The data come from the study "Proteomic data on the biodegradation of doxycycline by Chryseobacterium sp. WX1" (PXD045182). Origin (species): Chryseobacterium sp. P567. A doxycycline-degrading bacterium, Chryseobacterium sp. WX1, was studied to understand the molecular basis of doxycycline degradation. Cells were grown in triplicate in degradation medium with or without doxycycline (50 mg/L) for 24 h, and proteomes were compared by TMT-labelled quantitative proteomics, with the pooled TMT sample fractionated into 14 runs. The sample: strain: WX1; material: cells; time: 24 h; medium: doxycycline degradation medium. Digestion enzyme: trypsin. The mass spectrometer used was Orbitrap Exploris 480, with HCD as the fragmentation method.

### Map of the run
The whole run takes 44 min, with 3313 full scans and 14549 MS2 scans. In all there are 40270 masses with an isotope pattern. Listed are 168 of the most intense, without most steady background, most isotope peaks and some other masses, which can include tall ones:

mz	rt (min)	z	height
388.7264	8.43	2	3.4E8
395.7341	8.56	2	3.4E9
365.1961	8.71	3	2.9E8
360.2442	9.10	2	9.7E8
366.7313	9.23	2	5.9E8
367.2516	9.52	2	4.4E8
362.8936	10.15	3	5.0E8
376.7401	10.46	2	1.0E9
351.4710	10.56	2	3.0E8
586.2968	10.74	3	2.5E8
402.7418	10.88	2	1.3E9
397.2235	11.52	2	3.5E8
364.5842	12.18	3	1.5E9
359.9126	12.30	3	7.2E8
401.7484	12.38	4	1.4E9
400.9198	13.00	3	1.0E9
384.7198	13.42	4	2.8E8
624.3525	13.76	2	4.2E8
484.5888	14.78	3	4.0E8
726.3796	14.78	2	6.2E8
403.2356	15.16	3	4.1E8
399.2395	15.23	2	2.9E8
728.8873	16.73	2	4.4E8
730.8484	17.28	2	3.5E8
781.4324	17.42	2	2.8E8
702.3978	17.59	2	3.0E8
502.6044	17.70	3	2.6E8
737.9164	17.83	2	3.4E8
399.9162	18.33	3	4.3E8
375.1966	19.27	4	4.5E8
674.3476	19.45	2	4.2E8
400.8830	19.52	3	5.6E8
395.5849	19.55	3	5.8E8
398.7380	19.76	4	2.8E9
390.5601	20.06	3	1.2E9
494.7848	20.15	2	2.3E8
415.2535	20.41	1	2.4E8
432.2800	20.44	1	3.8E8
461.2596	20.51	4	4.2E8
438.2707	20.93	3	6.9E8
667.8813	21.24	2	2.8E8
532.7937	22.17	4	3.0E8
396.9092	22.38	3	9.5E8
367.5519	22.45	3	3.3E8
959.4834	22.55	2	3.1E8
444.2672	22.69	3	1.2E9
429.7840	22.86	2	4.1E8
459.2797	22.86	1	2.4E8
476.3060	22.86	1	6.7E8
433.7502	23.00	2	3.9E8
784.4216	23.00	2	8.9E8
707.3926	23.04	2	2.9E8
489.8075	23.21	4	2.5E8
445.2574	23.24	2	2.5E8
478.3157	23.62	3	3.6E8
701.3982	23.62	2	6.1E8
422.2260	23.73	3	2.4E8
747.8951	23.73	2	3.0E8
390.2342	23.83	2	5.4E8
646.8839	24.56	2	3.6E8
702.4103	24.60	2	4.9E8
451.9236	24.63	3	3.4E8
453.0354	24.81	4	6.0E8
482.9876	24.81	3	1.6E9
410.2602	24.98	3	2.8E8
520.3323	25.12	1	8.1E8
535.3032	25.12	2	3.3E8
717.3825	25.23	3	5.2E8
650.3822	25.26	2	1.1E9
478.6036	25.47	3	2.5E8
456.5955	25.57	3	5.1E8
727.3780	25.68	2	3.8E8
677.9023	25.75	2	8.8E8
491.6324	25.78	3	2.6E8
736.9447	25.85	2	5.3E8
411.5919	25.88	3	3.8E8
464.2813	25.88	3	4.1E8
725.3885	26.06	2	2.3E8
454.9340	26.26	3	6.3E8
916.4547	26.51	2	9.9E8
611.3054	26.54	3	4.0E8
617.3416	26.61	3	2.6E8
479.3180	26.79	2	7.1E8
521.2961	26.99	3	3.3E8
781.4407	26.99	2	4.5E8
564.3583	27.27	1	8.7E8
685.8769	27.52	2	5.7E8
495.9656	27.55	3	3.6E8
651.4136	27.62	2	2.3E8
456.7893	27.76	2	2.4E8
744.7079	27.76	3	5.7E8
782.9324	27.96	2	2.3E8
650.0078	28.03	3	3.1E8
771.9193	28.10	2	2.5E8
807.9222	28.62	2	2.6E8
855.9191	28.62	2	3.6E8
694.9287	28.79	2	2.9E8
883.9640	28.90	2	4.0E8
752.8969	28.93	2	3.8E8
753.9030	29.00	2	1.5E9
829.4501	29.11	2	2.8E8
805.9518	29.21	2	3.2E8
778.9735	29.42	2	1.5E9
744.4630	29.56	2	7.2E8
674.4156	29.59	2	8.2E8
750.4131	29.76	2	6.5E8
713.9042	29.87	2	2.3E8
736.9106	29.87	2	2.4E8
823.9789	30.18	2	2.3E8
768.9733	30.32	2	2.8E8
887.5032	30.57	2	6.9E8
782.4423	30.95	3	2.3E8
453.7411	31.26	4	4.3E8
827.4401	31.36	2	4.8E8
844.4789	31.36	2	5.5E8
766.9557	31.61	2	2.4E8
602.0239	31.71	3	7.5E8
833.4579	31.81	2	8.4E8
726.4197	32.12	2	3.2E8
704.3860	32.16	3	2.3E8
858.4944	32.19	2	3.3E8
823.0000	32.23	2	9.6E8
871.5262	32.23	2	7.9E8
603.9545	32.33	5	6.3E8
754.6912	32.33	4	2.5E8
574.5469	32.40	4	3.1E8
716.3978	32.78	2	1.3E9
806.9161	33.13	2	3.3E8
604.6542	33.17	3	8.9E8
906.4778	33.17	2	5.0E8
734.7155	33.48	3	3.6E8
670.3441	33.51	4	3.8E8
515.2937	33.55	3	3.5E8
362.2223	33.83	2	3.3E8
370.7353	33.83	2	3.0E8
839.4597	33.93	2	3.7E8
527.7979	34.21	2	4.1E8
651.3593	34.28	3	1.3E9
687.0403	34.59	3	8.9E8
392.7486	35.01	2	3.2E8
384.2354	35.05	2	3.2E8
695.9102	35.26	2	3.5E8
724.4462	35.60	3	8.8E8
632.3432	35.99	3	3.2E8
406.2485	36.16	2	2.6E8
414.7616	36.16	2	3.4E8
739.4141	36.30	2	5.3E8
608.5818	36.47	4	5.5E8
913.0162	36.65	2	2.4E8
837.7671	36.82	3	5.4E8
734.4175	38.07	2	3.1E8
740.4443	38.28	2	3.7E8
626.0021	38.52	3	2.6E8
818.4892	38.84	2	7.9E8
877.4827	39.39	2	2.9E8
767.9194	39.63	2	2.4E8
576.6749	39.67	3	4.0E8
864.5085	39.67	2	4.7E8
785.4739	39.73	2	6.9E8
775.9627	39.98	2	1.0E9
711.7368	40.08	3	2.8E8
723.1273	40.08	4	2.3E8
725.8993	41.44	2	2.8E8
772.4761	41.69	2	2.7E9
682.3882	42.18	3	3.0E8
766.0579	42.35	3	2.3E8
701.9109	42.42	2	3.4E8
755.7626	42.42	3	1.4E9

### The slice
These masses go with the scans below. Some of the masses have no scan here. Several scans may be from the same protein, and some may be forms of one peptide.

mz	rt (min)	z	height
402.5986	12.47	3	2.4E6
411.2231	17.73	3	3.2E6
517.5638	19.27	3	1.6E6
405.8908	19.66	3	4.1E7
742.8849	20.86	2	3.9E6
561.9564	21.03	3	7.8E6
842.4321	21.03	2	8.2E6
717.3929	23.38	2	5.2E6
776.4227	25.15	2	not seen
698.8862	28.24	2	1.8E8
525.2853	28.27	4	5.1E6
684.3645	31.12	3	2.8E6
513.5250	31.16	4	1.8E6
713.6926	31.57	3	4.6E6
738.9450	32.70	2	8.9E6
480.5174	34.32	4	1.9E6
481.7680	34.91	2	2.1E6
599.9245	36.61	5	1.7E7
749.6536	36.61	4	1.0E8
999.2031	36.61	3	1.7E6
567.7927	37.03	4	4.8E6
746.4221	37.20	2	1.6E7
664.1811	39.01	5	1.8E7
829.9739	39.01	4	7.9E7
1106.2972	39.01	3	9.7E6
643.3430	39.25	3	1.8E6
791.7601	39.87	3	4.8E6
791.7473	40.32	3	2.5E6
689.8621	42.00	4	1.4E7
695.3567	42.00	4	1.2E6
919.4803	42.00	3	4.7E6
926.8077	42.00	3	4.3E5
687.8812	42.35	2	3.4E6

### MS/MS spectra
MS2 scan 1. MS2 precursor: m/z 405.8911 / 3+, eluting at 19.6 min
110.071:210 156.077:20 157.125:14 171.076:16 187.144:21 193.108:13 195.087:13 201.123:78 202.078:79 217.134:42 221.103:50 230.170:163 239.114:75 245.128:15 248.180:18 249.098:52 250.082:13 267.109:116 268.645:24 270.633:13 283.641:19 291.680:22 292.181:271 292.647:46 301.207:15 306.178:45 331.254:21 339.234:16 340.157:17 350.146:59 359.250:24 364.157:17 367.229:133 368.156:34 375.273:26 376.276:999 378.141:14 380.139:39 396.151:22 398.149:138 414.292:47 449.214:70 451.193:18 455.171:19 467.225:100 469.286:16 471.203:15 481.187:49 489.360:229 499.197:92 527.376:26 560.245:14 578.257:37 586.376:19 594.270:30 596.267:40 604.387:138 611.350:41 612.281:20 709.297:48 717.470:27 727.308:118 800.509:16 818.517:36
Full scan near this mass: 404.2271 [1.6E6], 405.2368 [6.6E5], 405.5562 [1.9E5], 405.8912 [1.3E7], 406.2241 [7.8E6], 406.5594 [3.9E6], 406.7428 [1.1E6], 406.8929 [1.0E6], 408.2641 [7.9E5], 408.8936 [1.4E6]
Proposed peptide: MEHTLDIK(tmt)
Conf.: 99%
Peak labels:
* 376.276 = y1
* 489.360 = y2
* 604.387 = y3
* 717.470 = y4
* 818.517 = y5
* 398.149 = b3
* 499.197 = b4
* 612.281 = b5
* 727.308 = b6
* 364.157 = b6^2
* 359.250 = y1-NH3
* 586.376 = y3-H2O
* 800.509 = y5-H2O
* 469.286 = y6-H2O^2
* 380.139 = b3-H2O
* 481.187 = b4-H2O
* 594.270 = b5-H2O
* 709.297 = b6-H2O
* 471.203 = a4
* 221.103 = internal-HT-H2O
* 239.114 = internal-HT
* 249.098 = internal-EH-H2O
* 267.109 = internal-EH
* 350.146 = internal-EHT-H2O
* 368.156 = internal-EHT
* 467.225 = internal-HTLD
* 110.071 = H immonium
* 230.170 = tag ion

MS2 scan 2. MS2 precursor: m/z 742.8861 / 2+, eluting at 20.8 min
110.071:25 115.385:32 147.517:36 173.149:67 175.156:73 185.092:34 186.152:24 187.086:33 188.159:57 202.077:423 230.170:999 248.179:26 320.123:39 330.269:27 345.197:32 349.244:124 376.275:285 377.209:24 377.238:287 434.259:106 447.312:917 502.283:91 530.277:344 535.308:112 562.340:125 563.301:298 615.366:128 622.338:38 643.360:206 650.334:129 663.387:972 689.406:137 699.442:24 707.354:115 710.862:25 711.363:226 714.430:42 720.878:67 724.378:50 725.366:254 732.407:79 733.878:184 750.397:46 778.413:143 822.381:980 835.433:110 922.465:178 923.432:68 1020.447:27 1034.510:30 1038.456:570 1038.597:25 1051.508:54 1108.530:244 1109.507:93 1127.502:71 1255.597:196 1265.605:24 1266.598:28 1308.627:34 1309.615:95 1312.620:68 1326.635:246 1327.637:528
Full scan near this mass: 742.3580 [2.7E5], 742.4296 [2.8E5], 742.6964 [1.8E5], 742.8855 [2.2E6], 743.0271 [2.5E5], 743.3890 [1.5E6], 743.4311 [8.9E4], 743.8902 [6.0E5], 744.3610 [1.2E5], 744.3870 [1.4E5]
Proposed peptide: (tmt)-FGESGN(deam)TDAK(tmt)
Conf.: 99%
Peak labels:
* 376.275 = y1
* 447.312 = y2
* 562.340 = y3
* 663.387 = y4
* 778.413 = y5
* 835.433 = y6
* 922.465 = y7
* 1051.508 = y8
* 1108.530 = y9
* 377.238 = b1
* 434.259 = b2
* 563.301 = b3
* 650.334 = b4
* 707.354 = b5
* 822.381 = b6
* 923.432 = b7
* 1038.456 = b8
* 1020.447 = b8-H2O
* 349.244 = a1
* 535.308 = a3
* 622.338 = a4
* 733.878 = p-H2O^2
* 230.170 = tag ion

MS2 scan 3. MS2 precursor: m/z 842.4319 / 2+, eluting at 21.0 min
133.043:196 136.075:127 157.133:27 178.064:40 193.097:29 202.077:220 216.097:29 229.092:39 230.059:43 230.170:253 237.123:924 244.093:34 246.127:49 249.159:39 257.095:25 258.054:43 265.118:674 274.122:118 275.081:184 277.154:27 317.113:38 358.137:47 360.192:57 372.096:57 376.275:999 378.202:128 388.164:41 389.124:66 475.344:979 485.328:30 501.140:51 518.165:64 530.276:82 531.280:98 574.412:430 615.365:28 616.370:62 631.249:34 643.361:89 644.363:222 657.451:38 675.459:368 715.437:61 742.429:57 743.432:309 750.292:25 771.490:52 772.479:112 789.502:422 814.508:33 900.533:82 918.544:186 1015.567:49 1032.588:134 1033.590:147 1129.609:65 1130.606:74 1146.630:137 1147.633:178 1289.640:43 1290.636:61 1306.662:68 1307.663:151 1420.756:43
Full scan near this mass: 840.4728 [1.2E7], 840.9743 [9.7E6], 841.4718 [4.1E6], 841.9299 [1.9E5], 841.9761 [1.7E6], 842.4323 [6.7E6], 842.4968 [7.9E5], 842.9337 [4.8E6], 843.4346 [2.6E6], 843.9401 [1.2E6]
Proposed peptide: TYLC(cam)NNENTVVK(tmt)
Conf.: 99%
Peak labels:
* 376.275 = y1
* 475.344 = y2
* 574.412 = y3
* 675.459 = y4
* 789.502 = y5
* 918.544 = y6
* 1032.588 = y7
* 1146.630 = y8
* 1306.662 = y9
* 265.118 = b2
* 378.202 = b3
* 657.451 = y4-H2O
* 771.490 = y5-H2O
* 772.479 = y5-NH3
* 900.533 = y6-H2O
* 1015.567 = y7-NH3
* 1129.609 = y8-NH3
* 1289.640 = y9-NH3
* 360.192 = b3-H2O
* 237.123 = a2
* 216.097 = internal-NT
* 229.092 = internal-NN
* 244.093 = internal-NE
* 246.127 = internal-LC(cam)-CO
* 249.159 = internal-YL-CO
* 274.122 = internal-LC(cam)
* 275.081 = internal-C(cam)N
* 277.154 = internal-YL
* 358.137 = internal-NNE
* 388.164 = internal-LC(cam)N
* 389.124 = internal-C(cam)NN
* 518.165 = internal-C(cam)NNE
* 133.043 = C(cam) immonium
* 136.075 = Y immonium
* 230.170 = tag ion
* 1033.590 = y7+i
* 1130.606 = y8-NH3+i
* 1147.633 = y8+i
* 1290.636 = y9-NH3+i

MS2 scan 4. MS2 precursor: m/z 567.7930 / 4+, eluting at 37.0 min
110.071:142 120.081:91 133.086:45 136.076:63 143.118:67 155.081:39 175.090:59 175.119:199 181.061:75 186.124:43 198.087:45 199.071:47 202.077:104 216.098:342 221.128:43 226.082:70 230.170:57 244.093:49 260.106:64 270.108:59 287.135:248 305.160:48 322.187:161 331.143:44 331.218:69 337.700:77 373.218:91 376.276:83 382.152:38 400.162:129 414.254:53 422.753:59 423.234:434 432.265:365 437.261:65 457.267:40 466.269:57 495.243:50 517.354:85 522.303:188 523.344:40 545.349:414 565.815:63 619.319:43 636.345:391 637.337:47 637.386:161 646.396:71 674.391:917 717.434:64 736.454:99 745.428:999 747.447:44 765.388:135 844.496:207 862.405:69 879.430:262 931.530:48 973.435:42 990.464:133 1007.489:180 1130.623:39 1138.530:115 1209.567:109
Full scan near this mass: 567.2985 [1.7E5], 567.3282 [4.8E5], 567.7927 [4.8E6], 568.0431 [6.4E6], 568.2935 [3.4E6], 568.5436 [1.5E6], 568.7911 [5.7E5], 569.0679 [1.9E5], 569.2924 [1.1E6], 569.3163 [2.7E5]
Proposed peptide: (tmt)-TTIEAVSQAMQNENVTFR
Conf.: 99%
Peak labels:
* 175.119 = y1
* 322.187 = y2
* 423.234 = y3
* 522.303 = y4
* 636.345 = y5
* 765.388 = y6
* 879.430 = y7
* 1007.489 = y8
* 1138.530 = y9
* 1209.567 = y10
* 862.405 = y15^2
* 331.218 = b1
* 432.265 = b2
* 545.349 = b3
* 674.391 = b4
* 745.428 = b5
* 844.496 = b6
* 931.530 = b7
* 1130.623 = b9
* 305.160 = y2-NH3
* 619.319 = y5-NH3
* 990.464 = y8-NH3
* 495.243 = y8-H2O^2
* 414.254 = b2-H2O
* 517.354 = a3
* 646.396 = a4
* 717.434 = a5
* 198.087 = internal-SQ-H2O
* 216.098 = internal-SQ
* 226.082 = internal-NE-H2O
* 244.093 = internal-NE
* 260.106 = internal-MQ
* 287.135 = internal-SQA
* 331.143 = internal-QAM
* 120.081 = F immonium
* 230.170 = tag ion

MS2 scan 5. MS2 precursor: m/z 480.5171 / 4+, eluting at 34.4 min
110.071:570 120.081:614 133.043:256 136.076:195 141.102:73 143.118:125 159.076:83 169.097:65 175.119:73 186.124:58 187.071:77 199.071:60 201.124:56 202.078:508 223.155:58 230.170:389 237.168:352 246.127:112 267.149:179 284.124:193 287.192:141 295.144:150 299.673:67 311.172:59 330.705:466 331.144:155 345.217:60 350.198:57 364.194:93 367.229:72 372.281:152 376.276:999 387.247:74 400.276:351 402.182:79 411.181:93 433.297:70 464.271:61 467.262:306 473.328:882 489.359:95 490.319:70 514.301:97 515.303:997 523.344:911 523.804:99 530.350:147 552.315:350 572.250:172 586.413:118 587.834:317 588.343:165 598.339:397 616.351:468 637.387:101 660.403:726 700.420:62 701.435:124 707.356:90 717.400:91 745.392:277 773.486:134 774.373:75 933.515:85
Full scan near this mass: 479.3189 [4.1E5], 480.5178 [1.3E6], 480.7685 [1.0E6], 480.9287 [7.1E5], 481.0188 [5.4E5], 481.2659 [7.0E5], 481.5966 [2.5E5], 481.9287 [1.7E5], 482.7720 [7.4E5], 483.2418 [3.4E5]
Proposed peptide: (tmt)-GLDTEAGIC(cam)IHFK(tmt)
Conf.: 99%
Peak labels:
* 376.276 = y1
* 523.344 = y2
* 660.403 = y3
* 330.705 = y3^2
* 773.486 = y4
* 387.247 = y4^2
* 933.515 = y5
* 467.262 = y5^2
* 523.804 = y6^2
* 552.315 = y7^2
* 587.834 = y8^2
* 287.192 = b1
* 400.276 = b2
* 515.303 = b3
* 616.351 = b4
* 745.392 = b5
* 598.339 = b4-H2O
* 372.281 = a2
* 717.400 = a5
* 331.144 = internal-GIC(cam)
* 402.182 = internal-AGIC(cam)
* 411.181 = internal-C(cam)IH
* 110.071 = H immonium
* 120.081 = F immonium
* 133.043 = C(cam) immonium
* 230.170 = tag ion

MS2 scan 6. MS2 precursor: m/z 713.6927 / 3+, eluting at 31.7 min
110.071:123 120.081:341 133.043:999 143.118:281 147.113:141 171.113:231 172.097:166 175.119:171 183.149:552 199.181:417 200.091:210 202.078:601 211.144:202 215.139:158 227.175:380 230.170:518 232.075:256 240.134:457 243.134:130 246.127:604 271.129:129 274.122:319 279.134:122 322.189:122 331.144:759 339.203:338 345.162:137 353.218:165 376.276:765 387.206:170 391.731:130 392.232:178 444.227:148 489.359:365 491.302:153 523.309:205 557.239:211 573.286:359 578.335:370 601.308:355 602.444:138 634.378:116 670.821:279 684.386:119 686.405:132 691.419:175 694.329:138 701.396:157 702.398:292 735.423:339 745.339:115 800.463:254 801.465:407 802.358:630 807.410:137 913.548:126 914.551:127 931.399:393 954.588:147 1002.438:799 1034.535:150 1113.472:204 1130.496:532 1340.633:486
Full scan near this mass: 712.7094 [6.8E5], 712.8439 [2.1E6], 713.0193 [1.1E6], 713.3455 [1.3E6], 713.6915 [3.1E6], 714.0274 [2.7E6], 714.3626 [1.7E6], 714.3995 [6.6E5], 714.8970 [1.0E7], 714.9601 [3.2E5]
Proposed peptide: VAC(cam)IIIEPIQAEGGDNHFR
Conf.: 99%
Peak labels:
* 175.119 = y1
* 322.189 = y2
* 573.286 = y4
* 745.339 = y6
* 802.358 = y7
* 931.399 = y8
* 1002.438 = y9
* 1130.496 = y10
* 1340.633 = y12
* 670.821 = y12^2
* 171.113 = b2
* 331.144 = b3
* 444.227 = b4
* 1113.472 = y10-NH3
* 557.239 = y10-NH3^2
* 143.118 = a2
* 339.203 = internal-PIQ
* 387.206 = internal-C(cam)II
* 110.071 = H immonium
* 120.081 = F immonium
* 133.043 = C(cam) immonium

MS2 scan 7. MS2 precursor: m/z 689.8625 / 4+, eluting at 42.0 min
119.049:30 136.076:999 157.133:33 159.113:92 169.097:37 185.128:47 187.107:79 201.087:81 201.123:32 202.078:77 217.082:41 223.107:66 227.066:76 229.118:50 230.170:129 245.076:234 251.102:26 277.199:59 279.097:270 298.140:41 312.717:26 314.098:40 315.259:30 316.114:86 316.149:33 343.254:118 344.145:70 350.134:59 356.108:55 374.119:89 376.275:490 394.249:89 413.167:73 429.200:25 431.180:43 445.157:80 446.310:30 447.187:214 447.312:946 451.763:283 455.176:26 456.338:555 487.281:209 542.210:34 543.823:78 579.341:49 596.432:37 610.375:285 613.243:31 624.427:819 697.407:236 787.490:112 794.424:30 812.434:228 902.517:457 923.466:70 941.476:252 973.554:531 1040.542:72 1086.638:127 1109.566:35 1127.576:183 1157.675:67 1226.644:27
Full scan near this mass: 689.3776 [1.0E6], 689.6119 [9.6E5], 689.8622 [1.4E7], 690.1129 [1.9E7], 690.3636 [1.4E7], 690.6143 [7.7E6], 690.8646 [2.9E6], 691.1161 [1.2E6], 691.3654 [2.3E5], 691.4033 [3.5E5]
Proposed peptide: (tmt)-ILPAYDALAEDEVSVEDSYAK(tmt)
Conf.: 99%
Peak labels:
* 376.275 = y1
* 447.312 = y2
* 610.375 = y3
* 697.407 = y4
* 812.434 = y5
* 941.476 = y6
* 1040.542 = y7
* 1127.576 = y8
* 1226.644 = y9
* 343.254 = b1
* 456.338 = b2
* 624.427 = b4
* 787.490 = b5
* 902.517 = b6
* 973.554 = b7
* 1086.638 = b8
* 1157.675 = b9
* 794.424 = y5-H2O
* 923.466 = y6-H2O
* 1109.566 = y8-H2O
* 315.259 = a1
* 596.432 = a4
* 157.133 = internal-AL-CO
* 159.113 = internal-VS-CO
* 169.097 = internal-PA
* 185.128 = internal-AL
* 187.107 = internal-VS
* 201.087 = internal-AE
* 201.123 = internal-EV-CO
* 217.082 = internal-ED-CO
* 223.107 = internal-SY-CO
* 227.066 = internal-ED-H2O
* 229.118 = internal-EV
* 245.076 = internal-ED
* 251.102 = internal-SY
* 279.097 = internal-YD
* 298.140 = internal-EVS-H2O
* 316.114 = internal-AED
* 316.149 = internal-EVS
* 344.145 = internal-DEV
* 350.134 = internal-AYD
* 356.108 = internal-EDE-H2O
* 374.119 = internal-EDE
* 429.200 = internal-LAED
* 431.180 = internal-DEVS
* 445.157 = internal-AEDE
* 447.187 = internal-PAYD
* 136.076 = Y immonium
* 230.170 = tag ion

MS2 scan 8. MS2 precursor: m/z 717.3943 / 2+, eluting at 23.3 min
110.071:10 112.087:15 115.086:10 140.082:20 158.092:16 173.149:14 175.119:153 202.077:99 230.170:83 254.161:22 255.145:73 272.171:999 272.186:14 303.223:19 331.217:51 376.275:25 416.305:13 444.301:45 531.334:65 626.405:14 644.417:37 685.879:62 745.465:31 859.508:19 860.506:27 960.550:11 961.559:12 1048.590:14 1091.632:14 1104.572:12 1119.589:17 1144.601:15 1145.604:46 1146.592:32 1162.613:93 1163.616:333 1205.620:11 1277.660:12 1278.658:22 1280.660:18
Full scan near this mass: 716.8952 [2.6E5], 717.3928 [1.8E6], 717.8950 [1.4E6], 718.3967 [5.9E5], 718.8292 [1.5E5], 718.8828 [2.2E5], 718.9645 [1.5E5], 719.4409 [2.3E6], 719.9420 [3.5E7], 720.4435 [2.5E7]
Proposed peptide: (tmt)-TLSLTNTSDPR
Conf.: 99%
Peak labels:
* 175.119 = y1
* 272.171 = y2
* 331.217 = b1
* 444.301 = b2
* 531.334 = b3
* 644.417 = b4
* 745.465 = b5
* 859.508 = b6
* 960.550 = b7
* 1162.613 = b9
* 158.092 = y1-NH3
* 254.161 = y2-H2O
* 255.145 = y2-NH3
* 626.405 = b4-H2O
* 1144.601 = b9-H2O
* 303.223 = a1
* 416.305 = a2
* 112.087 = R-NH3 immonium
* 230.170 = tag ion
* 961.559 = b7+i

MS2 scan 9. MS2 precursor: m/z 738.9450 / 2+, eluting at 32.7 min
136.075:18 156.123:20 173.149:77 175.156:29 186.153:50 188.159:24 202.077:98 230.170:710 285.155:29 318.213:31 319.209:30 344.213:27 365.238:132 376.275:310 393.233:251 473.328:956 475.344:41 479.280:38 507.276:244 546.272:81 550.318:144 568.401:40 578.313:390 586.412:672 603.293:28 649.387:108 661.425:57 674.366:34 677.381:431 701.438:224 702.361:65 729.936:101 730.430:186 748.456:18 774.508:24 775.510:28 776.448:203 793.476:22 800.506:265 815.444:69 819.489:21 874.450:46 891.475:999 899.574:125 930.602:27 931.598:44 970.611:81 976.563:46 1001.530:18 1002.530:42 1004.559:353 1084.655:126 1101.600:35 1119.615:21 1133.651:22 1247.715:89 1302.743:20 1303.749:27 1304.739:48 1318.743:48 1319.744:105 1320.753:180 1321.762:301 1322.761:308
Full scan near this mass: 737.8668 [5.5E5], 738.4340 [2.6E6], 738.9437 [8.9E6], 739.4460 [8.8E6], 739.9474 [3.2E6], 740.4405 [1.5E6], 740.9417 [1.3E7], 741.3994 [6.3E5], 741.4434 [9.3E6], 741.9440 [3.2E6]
Proposed peptide: (tmt)-YNAVVDLPK(tmt)
Conf.: 99%
Peak labels:
* 376.275 = y1
* 473.328 = y2
* 586.412 = y3
* 701.438 = y4
* 800.506 = y5
* 899.574 = y6
* 970.611 = y7
* 1084.655 = y8
* 393.233 = b1
* 507.276 = b2
* 578.313 = b3
* 677.381 = b4
* 776.448 = b5
* 891.475 = b6
* 1004.559 = b7
* 568.401 = y3-H2O
* 874.450 = b6-NH3
* 365.238 = a1
* 479.280 = a2
* 550.318 = a3
* 649.387 = a4
* 748.456 = a5
* 976.563 = a7
* 729.936 = p-H2O^2
* 730.430 = p-NH3^2
* 285.155 = internal-NAV
* 136.075 = Y immonium
* 230.170 = tag ion

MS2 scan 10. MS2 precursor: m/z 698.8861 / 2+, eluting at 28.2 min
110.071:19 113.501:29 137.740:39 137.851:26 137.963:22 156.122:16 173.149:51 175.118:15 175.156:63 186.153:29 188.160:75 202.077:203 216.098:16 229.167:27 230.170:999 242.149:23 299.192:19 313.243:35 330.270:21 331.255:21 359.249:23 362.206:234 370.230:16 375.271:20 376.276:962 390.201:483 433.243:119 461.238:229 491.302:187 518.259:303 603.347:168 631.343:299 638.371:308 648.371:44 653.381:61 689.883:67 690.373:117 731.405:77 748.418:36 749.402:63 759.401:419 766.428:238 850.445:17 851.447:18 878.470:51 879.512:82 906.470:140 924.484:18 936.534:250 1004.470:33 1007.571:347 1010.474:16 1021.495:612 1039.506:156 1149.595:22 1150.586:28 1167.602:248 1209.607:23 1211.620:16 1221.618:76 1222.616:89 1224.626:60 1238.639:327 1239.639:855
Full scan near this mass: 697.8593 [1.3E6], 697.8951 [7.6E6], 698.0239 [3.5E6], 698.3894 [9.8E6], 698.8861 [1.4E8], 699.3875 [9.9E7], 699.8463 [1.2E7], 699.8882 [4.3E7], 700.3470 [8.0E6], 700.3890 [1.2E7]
Proposed peptide: (tmt)-C(cam)AGLQFDK(tmt)
Conf.: 99%
Peak labels:
* 376.276 = y1
* 491.302 = y2
* 638.371 = y3
* 766.428 = y4
* 879.512 = y5
* 936.534 = y6
* 1007.571 = y7
* 390.201 = b1
* 461.238 = b2
* 518.259 = b3
* 631.343 = b4
* 759.401 = b5
* 906.470 = b6
* 1021.495 = b7
* 359.249 = y1-NH3
* 748.418 = y4-H2O
* 749.402 = y4-NH3
* 1004.470 = b7-NH3
* 362.206 = a1
* 433.243 = a2
* 603.347 = a4
* 731.405 = a5
* 878.470 = a6
* 689.883 = p-H2O^2
* 690.373 = p-NH3^2
* 242.149 = internal-LQ
* 230.170 = tag ion

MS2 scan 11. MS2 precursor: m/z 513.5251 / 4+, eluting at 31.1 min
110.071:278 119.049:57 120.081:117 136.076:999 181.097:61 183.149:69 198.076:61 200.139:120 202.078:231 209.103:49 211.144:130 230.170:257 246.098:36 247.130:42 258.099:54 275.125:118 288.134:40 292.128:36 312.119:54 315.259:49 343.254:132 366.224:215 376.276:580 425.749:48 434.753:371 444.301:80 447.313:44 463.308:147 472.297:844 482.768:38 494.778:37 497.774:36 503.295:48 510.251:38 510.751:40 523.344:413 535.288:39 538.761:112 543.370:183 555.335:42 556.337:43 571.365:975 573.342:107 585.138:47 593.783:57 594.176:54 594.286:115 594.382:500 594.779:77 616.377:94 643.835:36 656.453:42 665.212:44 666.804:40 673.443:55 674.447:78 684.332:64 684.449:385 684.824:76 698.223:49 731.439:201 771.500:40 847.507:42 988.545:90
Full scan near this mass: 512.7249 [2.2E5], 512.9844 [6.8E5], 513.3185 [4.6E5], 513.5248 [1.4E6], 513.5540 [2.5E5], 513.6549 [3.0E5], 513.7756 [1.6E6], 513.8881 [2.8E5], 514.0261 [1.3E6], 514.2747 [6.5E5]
Proposed peptide: (tmt)-IEVIYQGC(triox)HHAFK(tmt)
Conf.: 90%
Peak labels:
* 376.276 = y1
* 523.344 = y2
* 594.382 = y3
* 731.439 = y4
* 366.224 = y4^2
* 434.753 = y5^2
* 510.251 = y6^2
* 538.761 = y7^2
* 343.254 = b1
* 472.297 = b2
* 571.365 = b3
* 684.449 = b4
* 847.507 = b5
* 315.259 = a1
* 444.301 = a2
* 543.370 = a3
* 656.453 = a4
* 209.103 = internal-HA
* 247.130 = internal-HH-CO
* 275.125 = internal-HH
* 292.128 = internal-YQ
* 110.071 = H immonium
* 120.081 = F immonium
* 136.076 = Y immonium
* 230.170 = tag ion
* 510.751 = y6^2+i

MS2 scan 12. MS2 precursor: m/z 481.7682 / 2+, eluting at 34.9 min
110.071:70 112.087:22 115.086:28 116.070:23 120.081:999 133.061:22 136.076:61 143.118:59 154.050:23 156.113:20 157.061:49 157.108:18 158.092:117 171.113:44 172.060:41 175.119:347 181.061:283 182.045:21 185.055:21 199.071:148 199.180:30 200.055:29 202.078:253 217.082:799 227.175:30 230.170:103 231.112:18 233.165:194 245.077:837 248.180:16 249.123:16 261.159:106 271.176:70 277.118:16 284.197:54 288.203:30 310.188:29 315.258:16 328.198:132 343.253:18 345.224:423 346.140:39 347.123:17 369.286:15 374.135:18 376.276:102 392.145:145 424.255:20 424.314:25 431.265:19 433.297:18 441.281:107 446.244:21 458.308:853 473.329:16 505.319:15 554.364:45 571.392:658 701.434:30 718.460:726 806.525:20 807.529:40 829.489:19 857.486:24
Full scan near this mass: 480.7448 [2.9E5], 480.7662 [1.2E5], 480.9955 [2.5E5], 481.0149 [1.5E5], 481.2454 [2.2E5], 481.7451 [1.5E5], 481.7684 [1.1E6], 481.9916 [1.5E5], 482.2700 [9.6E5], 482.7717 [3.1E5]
Proposed peptide: DEFLLGLR
Conf.: 99%
Peak labels:
* 175.119 = y1
* 288.203 = y2
* 345.224 = y3
* 458.308 = y4
* 571.392 = y5
* 718.460 = y6
* 424.255 = y7^2
* 245.077 = b2
* 392.145 = b3
* 157.108 = y1-H2O
* 158.092 = y1-NH3
* 271.176 = y2-NH3
* 328.198 = y3-NH3
* 441.281 = y4-NH3
* 554.364 = y5-NH3
* 701.434 = y6-NH3
* 829.489 = y7-H2O
* 374.135 = b3-H2O
* 217.082 = a2
* 143.118 = internal-LG-CO
* 171.113 = internal-LG
* 199.180 = internal-LL-CO
* 227.175 = internal-LL
* 233.165 = internal-FL-CO
* 249.123 = internal-EF-CO
* 261.159 = internal-FL
* 277.118 = internal-EF
* 284.197 = internal-LLG
* 431.265 = internal-FLLG
* 112.087 = R-NH3 immonium
* 120.081 = F immonium

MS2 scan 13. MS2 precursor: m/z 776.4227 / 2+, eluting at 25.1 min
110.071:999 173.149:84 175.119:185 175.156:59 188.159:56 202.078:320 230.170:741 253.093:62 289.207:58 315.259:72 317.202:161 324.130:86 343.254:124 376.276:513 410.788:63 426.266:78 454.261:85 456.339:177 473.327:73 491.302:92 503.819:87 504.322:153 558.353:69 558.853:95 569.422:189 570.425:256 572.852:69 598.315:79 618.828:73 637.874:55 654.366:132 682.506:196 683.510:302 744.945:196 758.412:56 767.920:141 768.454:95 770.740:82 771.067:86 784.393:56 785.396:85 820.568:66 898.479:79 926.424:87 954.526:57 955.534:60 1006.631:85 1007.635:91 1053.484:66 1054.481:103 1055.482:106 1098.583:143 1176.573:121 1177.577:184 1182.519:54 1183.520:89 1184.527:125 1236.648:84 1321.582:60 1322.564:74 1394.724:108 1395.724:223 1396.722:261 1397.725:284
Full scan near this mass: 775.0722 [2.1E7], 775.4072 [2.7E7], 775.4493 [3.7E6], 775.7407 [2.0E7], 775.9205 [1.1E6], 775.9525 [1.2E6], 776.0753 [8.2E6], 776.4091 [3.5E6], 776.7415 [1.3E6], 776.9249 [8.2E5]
Proposed peptide: (tmt)-SHGSWLYDK(tmt) with an M+1 precursor
Conf.: 99%
Peak labels:
* 376.276 = y1
* 491.302 = y2
* 654.366 = y3
* 317.202 = b1
* 454.261 = b2
* 598.315 = b4
* 784.393 = b5
* 289.207 = a1
* 426.266 = a2
* 110.071 = H immonium
* 230.170 = tag ion
* 785.396 = b5+i

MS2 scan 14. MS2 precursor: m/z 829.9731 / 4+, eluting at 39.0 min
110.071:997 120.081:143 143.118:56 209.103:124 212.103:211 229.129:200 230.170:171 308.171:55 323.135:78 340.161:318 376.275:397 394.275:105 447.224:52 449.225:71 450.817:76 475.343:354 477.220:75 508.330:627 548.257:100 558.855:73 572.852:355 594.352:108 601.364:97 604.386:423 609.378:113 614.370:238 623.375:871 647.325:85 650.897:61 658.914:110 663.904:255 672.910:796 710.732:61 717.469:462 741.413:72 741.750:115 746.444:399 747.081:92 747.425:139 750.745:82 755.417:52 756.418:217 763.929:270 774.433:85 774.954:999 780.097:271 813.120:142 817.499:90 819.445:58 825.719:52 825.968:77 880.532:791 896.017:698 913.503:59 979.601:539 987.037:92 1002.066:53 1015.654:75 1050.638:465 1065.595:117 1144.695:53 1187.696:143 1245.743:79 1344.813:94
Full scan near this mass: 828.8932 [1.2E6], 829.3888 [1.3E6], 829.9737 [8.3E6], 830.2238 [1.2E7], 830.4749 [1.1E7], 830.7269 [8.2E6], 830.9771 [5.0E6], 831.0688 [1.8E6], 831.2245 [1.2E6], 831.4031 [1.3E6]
Proposed peptide: (tmt)-K(tmt)VTLDETVFGIEPNQHAVYLEVK(tmt)
Conf.: 99%
Peak labels:
* 376.275 = y1
* 475.343 = y2
* 604.386 = y3
* 717.469 = y4
* 880.532 = y5
* 979.601 = y6
* 1050.638 = y7
* 1187.696 = y8
* 594.352 = y8^2
* 763.929 = y11^2
* 913.503 = y14^2
* 987.037 = y15^2
* 394.275 = b3^2
* 450.817 = b4^2
* 1015.654 = b5
* 508.330 = b5^2
* 1144.695 = b6
* 572.852 = b6^2
* 1245.743 = b7
* 623.375 = b7^2
* 1344.813 = b8
* 672.910 = b8^2
* 746.444 = b9^2
* 774.954 = b10^2
* 896.017 = b12^2
* 1065.595 = b15^2
* 756.418 = b16^3
* 780.097 = b17^3
* 813.120 = b18^3
* 755.417 = y11-NH3^2
* 819.445 = y12-H2O^2
* 614.370 = b7-H2O^2
* 663.904 = b8-H2O^2
* 825.719 = p-NH3^4
* 209.103 = internal-HA
* 212.103 = internal-PN
* 308.171 = internal-HAV
* 340.161 = internal-PNQ
* 447.224 = internal-FGIE
* 477.220 = internal-PNQH
* 548.257 = internal-PNQHA
* 647.325 = internal-PNQHAV
* 110.071 = H immonium
* 120.081 = F immonium
* 230.170 = tag ion
* 825.968 = p-NH3^4+i

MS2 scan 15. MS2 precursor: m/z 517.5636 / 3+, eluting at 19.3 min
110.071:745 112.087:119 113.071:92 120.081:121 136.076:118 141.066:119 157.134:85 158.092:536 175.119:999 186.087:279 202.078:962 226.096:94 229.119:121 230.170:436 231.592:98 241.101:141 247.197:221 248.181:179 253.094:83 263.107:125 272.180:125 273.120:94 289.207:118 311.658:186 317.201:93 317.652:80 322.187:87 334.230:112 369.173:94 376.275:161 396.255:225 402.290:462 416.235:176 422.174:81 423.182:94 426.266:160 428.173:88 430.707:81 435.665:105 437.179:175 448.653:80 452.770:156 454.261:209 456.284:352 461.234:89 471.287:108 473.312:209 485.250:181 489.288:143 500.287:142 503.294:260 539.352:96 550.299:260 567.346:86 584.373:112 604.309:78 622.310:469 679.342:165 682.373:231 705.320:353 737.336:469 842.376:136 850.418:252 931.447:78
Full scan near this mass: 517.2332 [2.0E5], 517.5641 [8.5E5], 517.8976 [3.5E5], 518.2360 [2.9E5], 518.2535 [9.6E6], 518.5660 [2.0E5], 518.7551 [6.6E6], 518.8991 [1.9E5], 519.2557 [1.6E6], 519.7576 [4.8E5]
Proposed peptide: unknown

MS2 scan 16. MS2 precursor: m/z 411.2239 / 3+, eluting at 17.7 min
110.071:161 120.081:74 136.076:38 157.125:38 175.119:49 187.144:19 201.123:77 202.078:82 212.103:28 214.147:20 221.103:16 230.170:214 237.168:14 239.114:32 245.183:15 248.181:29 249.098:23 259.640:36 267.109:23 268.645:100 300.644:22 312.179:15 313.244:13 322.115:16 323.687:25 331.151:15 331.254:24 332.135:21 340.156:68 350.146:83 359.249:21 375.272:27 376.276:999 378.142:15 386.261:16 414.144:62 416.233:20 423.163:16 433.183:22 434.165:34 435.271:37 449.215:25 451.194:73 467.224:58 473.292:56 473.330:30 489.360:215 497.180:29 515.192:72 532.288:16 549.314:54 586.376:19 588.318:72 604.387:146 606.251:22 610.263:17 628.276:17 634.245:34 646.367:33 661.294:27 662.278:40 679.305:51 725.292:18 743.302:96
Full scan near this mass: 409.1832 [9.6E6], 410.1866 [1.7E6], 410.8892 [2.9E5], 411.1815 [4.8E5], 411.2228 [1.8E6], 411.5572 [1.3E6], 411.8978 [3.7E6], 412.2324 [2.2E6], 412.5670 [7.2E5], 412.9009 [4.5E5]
Compared with scan 1, this peptide measures about 16.00 Da heavier. The peaks in common include that scan's y1, y2 and y3. Moved by the same mass: that scan's b3 to 414.144, b4 to 515.192, b5 to 628.276, b6 to 743.302.
Proposed peptide: M(ox)EHTLDIK(tmt)
Conf.: 95%
Peak labels:
* 376.276 = y1
* 489.360 = y2
* 245.183 = y2^2
* 604.387 = y3
* 414.144 = b3
* 515.192 = b4
* 628.276 = b5
* 743.302 = b6
* 359.249 = y1-NH3
* 586.376 = y3-H2O
* 350.146 = b3-CH4SO
* 451.194 = b4-CH4SO
* 497.180 = b4-H2O
* 610.263 = b5-H2O
* 679.305 = b6-CH4SO
* 725.292 = b6-H2O
* 221.103 = internal-HT-H2O
* 239.114 = internal-HT
* 249.098 = internal-EH-H2O
* 267.109 = internal-EH
* 467.224 = internal-HTLD
* 110.071 = H immonium
* 230.170 = tag ion

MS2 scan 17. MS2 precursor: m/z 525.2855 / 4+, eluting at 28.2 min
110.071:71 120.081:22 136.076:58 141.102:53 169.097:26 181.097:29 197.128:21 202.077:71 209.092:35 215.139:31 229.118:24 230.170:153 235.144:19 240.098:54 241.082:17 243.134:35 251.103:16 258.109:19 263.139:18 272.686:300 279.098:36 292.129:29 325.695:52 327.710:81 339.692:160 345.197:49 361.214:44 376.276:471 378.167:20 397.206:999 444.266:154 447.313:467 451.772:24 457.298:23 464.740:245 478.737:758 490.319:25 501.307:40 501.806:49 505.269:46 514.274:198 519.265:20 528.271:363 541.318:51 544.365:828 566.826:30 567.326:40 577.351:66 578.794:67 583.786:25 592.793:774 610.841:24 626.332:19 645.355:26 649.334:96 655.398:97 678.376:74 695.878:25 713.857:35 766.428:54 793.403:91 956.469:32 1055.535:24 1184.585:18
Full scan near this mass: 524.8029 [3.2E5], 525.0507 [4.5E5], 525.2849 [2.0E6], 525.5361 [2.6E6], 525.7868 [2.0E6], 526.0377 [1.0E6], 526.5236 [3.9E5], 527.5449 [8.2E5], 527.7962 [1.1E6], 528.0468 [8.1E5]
Proposed peptide: (tmt)-DVPHDYVELEQPAK(tmt)
Conf.: 99%
Peak labels:
* 376.276 = y1
* 447.313 = y2
* 544.365 = y3
* 272.686 = y3^2
* 345.197 = b1
* 444.266 = b2
* 541.318 = b3
* 678.376 = b4
* 339.692 = b4^2
* 793.403 = b5
* 397.206 = b5^2
* 956.469 = b6
* 478.737 = b6^2
* 1055.535 = b7
* 528.271 = b7^2
* 1184.585 = b8
* 592.793 = b8^2
* 649.334 = b9^2
* 713.857 = b10^2
* 655.398 = y4-NH3
* 519.265 = b7-H2O^2
* 583.786 = b8-H2O^2
* 141.102 = internal-PA-CO
* 169.097 = internal-PA
* 197.128 = internal-VP
* 215.139 = internal-EL-CO
* 229.118 = internal-VE
* 235.144 = internal-YV-CO
* 240.098 = internal-EQ-H2O
* 243.134 = internal-EL
* 251.103 = internal-DY-CO
* 258.109 = internal-EQ
* 263.139 = internal-YV
* 279.098 = internal-DY
* 378.167 = internal-DYV
* 505.269 = internal-YVEL
* 110.071 = H immonium
* 136.076 = Y immonium
* 230.170 = tag ion

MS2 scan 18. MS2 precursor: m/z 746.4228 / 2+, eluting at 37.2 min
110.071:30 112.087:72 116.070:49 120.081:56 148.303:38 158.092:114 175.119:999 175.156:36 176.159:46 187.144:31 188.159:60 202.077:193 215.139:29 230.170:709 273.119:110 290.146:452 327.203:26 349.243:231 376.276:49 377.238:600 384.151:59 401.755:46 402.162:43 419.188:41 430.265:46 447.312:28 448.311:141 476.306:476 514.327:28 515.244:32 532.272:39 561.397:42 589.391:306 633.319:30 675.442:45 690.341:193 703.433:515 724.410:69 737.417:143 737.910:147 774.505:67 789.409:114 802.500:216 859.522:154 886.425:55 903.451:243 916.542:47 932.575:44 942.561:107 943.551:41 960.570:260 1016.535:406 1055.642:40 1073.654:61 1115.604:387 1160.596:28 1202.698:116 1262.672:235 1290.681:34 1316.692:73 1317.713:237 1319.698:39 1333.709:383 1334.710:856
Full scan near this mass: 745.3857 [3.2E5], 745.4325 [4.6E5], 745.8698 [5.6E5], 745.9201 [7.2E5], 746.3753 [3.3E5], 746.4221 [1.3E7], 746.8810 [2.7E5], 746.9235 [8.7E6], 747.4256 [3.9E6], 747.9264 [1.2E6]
Proposed peptide: (tmt)-FVLNVGTIEDR
Conf.: 99%
Peak labels:
* 175.119 = y1
* 290.146 = y2
* 419.188 = y3
* 532.272 = y4
* 633.319 = y5
* 690.341 = y6
* 789.409 = y7
* 903.451 = y8
* 1016.535 = y9
* 1115.604 = y10
* 377.238 = b1
* 476.306 = b2
* 589.391 = b3
* 703.433 = b4
* 802.500 = b5
* 859.522 = b6
* 960.570 = b7
* 1073.654 = b8
* 1202.698 = b9
* 1317.713 = b10
* 158.092 = y1-NH3
* 273.119 = y2-NH3
* 402.162 = y3-NH3
* 515.244 = y4-NH3
* 886.425 = y8-NH3
* 942.561 = b7-H2O
* 943.551 = b7-NH3
* 1055.642 = b8-H2O
* 349.243 = a1
* 448.311 = a2
* 561.397 = a3
* 675.442 = a4
* 774.505 = a5
* 932.575 = a7
* 737.417 = p-H2O^2
* 737.910 = p-NH3^2
* 187.144 = internal-TI-CO
* 215.139 = internal-TI
* 327.203 = internal-VLN
* 112.087 = R-NH3 immonium
* 120.081 = F immonium
* 230.170 = tag ion

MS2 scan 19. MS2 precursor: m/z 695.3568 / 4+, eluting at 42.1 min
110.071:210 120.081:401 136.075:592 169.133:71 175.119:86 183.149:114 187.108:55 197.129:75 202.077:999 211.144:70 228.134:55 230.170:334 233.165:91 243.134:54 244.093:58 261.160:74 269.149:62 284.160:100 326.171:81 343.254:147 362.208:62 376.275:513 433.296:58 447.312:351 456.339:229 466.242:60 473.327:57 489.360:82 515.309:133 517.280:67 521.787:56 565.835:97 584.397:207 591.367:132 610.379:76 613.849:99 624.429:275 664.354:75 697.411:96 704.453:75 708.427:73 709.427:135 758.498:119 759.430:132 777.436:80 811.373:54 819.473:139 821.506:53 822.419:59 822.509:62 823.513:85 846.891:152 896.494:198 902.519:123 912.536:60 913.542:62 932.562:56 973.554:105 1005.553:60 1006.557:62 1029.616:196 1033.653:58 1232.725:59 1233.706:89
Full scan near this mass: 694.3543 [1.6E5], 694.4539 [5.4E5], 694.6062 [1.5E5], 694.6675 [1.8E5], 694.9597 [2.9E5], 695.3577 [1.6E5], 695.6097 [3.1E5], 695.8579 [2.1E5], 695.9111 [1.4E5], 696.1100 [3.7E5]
Compared with scan 7, the neutral mass is about 21.98 Da heavier. Recurring here: that scan's b2, b4, b6, b7, y1, y2, y3 and y4.
Proposed peptide: (tmt)-ILPAYDALAEDEVSVEDSYAK(tmt) plus a sodium ion in place of a proton (+21.982 Da), site not determined
Conf.: 90%
Peak labels:
* 376.275 = y1
* 447.312 = y2
* 610.379 = y3
* 697.411 = y4
* 811.373 = y12^2
* 846.891 = y13^2
* 343.254 = b1
* 456.339 = b2
* 624.429 = b4
* 902.519 = b6
* 973.554 = b7
* 136.075 = Y immonium
* 230.170 = tag ion

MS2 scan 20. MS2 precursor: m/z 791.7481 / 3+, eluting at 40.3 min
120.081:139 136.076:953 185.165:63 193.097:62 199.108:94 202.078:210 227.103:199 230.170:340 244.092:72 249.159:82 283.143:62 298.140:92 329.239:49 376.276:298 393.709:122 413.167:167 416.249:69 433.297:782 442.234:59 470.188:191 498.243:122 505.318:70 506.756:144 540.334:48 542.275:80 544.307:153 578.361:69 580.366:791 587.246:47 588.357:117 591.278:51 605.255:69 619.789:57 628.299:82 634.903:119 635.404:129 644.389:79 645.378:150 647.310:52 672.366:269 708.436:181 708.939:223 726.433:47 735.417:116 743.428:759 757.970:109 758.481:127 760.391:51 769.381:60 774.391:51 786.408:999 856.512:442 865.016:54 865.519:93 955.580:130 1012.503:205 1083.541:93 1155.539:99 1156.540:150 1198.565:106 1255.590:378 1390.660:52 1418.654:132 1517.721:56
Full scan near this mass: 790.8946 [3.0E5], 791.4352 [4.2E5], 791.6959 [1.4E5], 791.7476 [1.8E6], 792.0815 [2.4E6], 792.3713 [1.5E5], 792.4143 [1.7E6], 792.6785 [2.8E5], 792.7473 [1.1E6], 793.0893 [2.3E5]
Proposed peptide: no peptide assigned

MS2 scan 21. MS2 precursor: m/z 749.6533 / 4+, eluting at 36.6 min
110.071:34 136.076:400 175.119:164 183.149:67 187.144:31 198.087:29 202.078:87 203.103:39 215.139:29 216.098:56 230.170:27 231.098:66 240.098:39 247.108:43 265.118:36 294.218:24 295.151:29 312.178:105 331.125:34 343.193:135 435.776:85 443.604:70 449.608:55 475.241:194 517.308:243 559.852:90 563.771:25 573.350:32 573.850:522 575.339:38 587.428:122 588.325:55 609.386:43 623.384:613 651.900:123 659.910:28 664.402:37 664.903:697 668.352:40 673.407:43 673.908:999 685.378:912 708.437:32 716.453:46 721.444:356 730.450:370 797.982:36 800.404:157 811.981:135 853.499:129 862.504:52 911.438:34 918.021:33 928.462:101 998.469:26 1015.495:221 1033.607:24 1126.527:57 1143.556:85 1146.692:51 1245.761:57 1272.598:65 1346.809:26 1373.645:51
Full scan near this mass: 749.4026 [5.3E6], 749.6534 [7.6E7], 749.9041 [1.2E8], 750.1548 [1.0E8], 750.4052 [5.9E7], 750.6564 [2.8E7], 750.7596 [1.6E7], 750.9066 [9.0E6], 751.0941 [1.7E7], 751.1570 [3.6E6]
Proposed peptide: (tmt)-K(tmt)PGEYLVTLYTEQSQDPIYHR
Conf.: 99%
Peak labels:
* 175.119 = y1
* 312.178 = y2
* 475.241 = y3
* 588.325 = y4
* 685.378 = y5
* 343.193 = y5^2
* 800.404 = y6
* 928.462 = y7
* 1015.495 = y8
* 1143.556 = y9
* 1272.598 = y10
* 1373.645 = y11
* 587.428 = b1
* 294.218 = b1^2
* 435.776 = b4^2
* 1033.607 = b5
* 517.308 = b5^2
* 1146.692 = b6
* 573.850 = b6^2
* 1245.761 = b7
* 623.384 = b7^2
* 1346.809 = b8
* 673.908 = b8^2
* 730.450 = b9^2
* 811.981 = b10^2
* 862.504 = b11^2
* 295.151 = y2-NH3
* 668.352 = y5-NH3
* 911.438 = y7-NH3
* 998.469 = y8-NH3
* 1126.527 = y9-NH3
* 563.771 = y9-NH3^2
* 664.903 = b8-H2O^2
* 721.444 = b9-H2O^2
* 853.499 = b11-H2O^2
* 918.021 = b12-H2O^2
* 187.144 = internal-TL-CO
* 198.087 = internal-QS-H2O
* 203.103 = internal-TE-CO
* 215.139 = internal-TL
* 216.098 = internal-QS
* 231.098 = internal-TE
* 247.108 = internal-YT-H2O
* 265.118 = internal-YT
* 331.125 = internal-SQD
* 110.071 = H immonium
* 136.076 = Y immonium
* 230.170 = tag ion

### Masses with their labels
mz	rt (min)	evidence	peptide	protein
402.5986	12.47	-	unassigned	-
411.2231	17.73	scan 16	M(ox)EHTLDIK(tmt)	L-lysine-epsilon aminotransferase (A0A411DTT3)
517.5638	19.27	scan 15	unassigned	-
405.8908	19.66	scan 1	MEHTLDIK(tmt)	L-lysine-epsilon aminotransferase (A0A411DTT3)
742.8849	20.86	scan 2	(tmt)-FGESGN(deam)TDAK(tmt)	PKD domain-containing protein (A0A411DN53)
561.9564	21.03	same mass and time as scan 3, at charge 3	TYLC(cam)NNENTVVK(tmt)	PKD domain-containing protein (A0A411DN53)
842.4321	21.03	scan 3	TYLC(cam)NNENTVVK(tmt)	PKD domain-containing protein (A0A411DN53)
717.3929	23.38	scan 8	(tmt)-TLSLTNTSDPR	a variant or close relative of L-lysine-epsilon aminotransferase (A0A411DTT3)
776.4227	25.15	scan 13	(tmt)-SHGSWLYDK(tmt) with an M+1 precursor	L-lysine-epsilon aminotransferase (A0A411DTT3)
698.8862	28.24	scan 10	(tmt)-C(cam)AGLQFDK(tmt)	PKD domain-containing protein (A0A411DN53)
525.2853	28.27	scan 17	(tmt)-DVPHDYVELEQPAK(tmt)	Xylosidase (A0A411DNC6)
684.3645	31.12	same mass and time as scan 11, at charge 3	(tmt)-IEVIYQGC(triox)HHAFK(tmt)	Glycosyltransferase family 1 protein (A0A411DTU4)
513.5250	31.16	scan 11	(tmt)-IEVIYQGC(triox)HHAFK(tmt)	Glycosyltransferase family 1 protein (A0A411DTU4)
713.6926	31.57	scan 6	VAC(cam)IIIEPIQAEGGDNHFR	L-lysine-epsilon aminotransferase (A0A411DTT3)
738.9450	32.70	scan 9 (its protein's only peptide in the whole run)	(tmt)-YNAVVDLPK(tmt)	NADH:ubiquinone reductase (non-electrogenic) (A0A411DL20) (rests on one peptide)
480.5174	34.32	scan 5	(tmt)-GLDTEAGIC(cam)IHFK(tmt)	L-lysine-epsilon aminotransferase (A0A411DTT3)
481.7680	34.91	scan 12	DEFLLGLR	L-lysine-epsilon aminotransferase (A0A411DTT3)
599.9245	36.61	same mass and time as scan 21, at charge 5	(tmt)-K(tmt)PGEYLVTLYTEQSQDPIYHR	PKD domain-containing protein (A0A411DN53)
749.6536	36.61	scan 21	(tmt)-K(tmt)PGEYLVTLYTEQSQDPIYHR	PKD domain-containing protein (A0A411DN53)
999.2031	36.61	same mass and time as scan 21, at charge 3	(tmt)-K(tmt)PGEYLVTLYTEQSQDPIYHR	PKD domain-containing protein (A0A411DN53)
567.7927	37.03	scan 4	(tmt)-TTIEAVSQAMQNENVTFR	PKD domain-containing protein (A0A411DN53)
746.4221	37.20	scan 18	(tmt)-FVLNVGTIEDR	Glycosyltransferase family 1 protein (A0A411DTU4)
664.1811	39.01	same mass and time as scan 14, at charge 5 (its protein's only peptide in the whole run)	(tmt)-K(tmt)VTLDETVFGIEPNQHAVYLEVK(tmt)	rplD (rests on one peptide)
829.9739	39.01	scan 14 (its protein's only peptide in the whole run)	(tmt)-K(tmt)VTLDETVFGIEPNQHAVYLEVK(tmt)	rplD (rests on one peptide)
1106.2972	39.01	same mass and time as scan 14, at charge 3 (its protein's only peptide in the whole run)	(tmt)-K(tmt)VTLDETVFGIEPNQHAVYLEVK(tmt)	rplD (rests on one peptide)
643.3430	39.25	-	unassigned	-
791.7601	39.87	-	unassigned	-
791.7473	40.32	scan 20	unassigned	-
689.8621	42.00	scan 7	(tmt)-ILPAYDALAEDEVSVEDSYAK(tmt)	PKD domain-containing protein (A0A411DN53)
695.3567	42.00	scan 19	(tmt)-ILPAYDALAEDEVSVEDSYAK(tmt), carrying a sodium ion in place of a proton (+21.982 Da) at an undetermined site	PKD domain-containing protein (A0A411DN53)
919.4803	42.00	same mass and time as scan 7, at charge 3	(tmt)-ILPAYDALAEDEVSVEDSYAK(tmt)	PKD domain-containing protein (A0A411DN53)
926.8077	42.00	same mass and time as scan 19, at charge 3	(tmt)-ILPAYDALAEDEVSVEDSYAK(tmt) and a sodium ion in place of a proton (+21.982 Da), position not fixed by the fragments	PKD domain-containing protein (A0A411DN53)
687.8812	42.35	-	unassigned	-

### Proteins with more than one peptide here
- Scans 1, 5, 6, 8, 12, 13 and 16: 6 peptides of L-lysine-epsilon aminotransferase (EU348_22120, A0A411DTT3, Chryseobacterium indologenes) or of its close relatives.
- Scans 2, 3, 4, 7, 10, 19 and 21: 6 peptides of PKD domain-containing protein (EU348_11675, A0A411DN53, Chryseobacterium indologenes). These scans cover residues 126-143, 155-164, 174-194, 197-217, 245-256 and 269-276 of its 303 residues.
- Scans 11 and 18: 2 peptides of Glycosyltransferase family 1 protein (EU348_22300, A0A411DTU4, Chryseobacterium indologenes). These scans cover residues 163-175 and 196-206 of its 365 residues.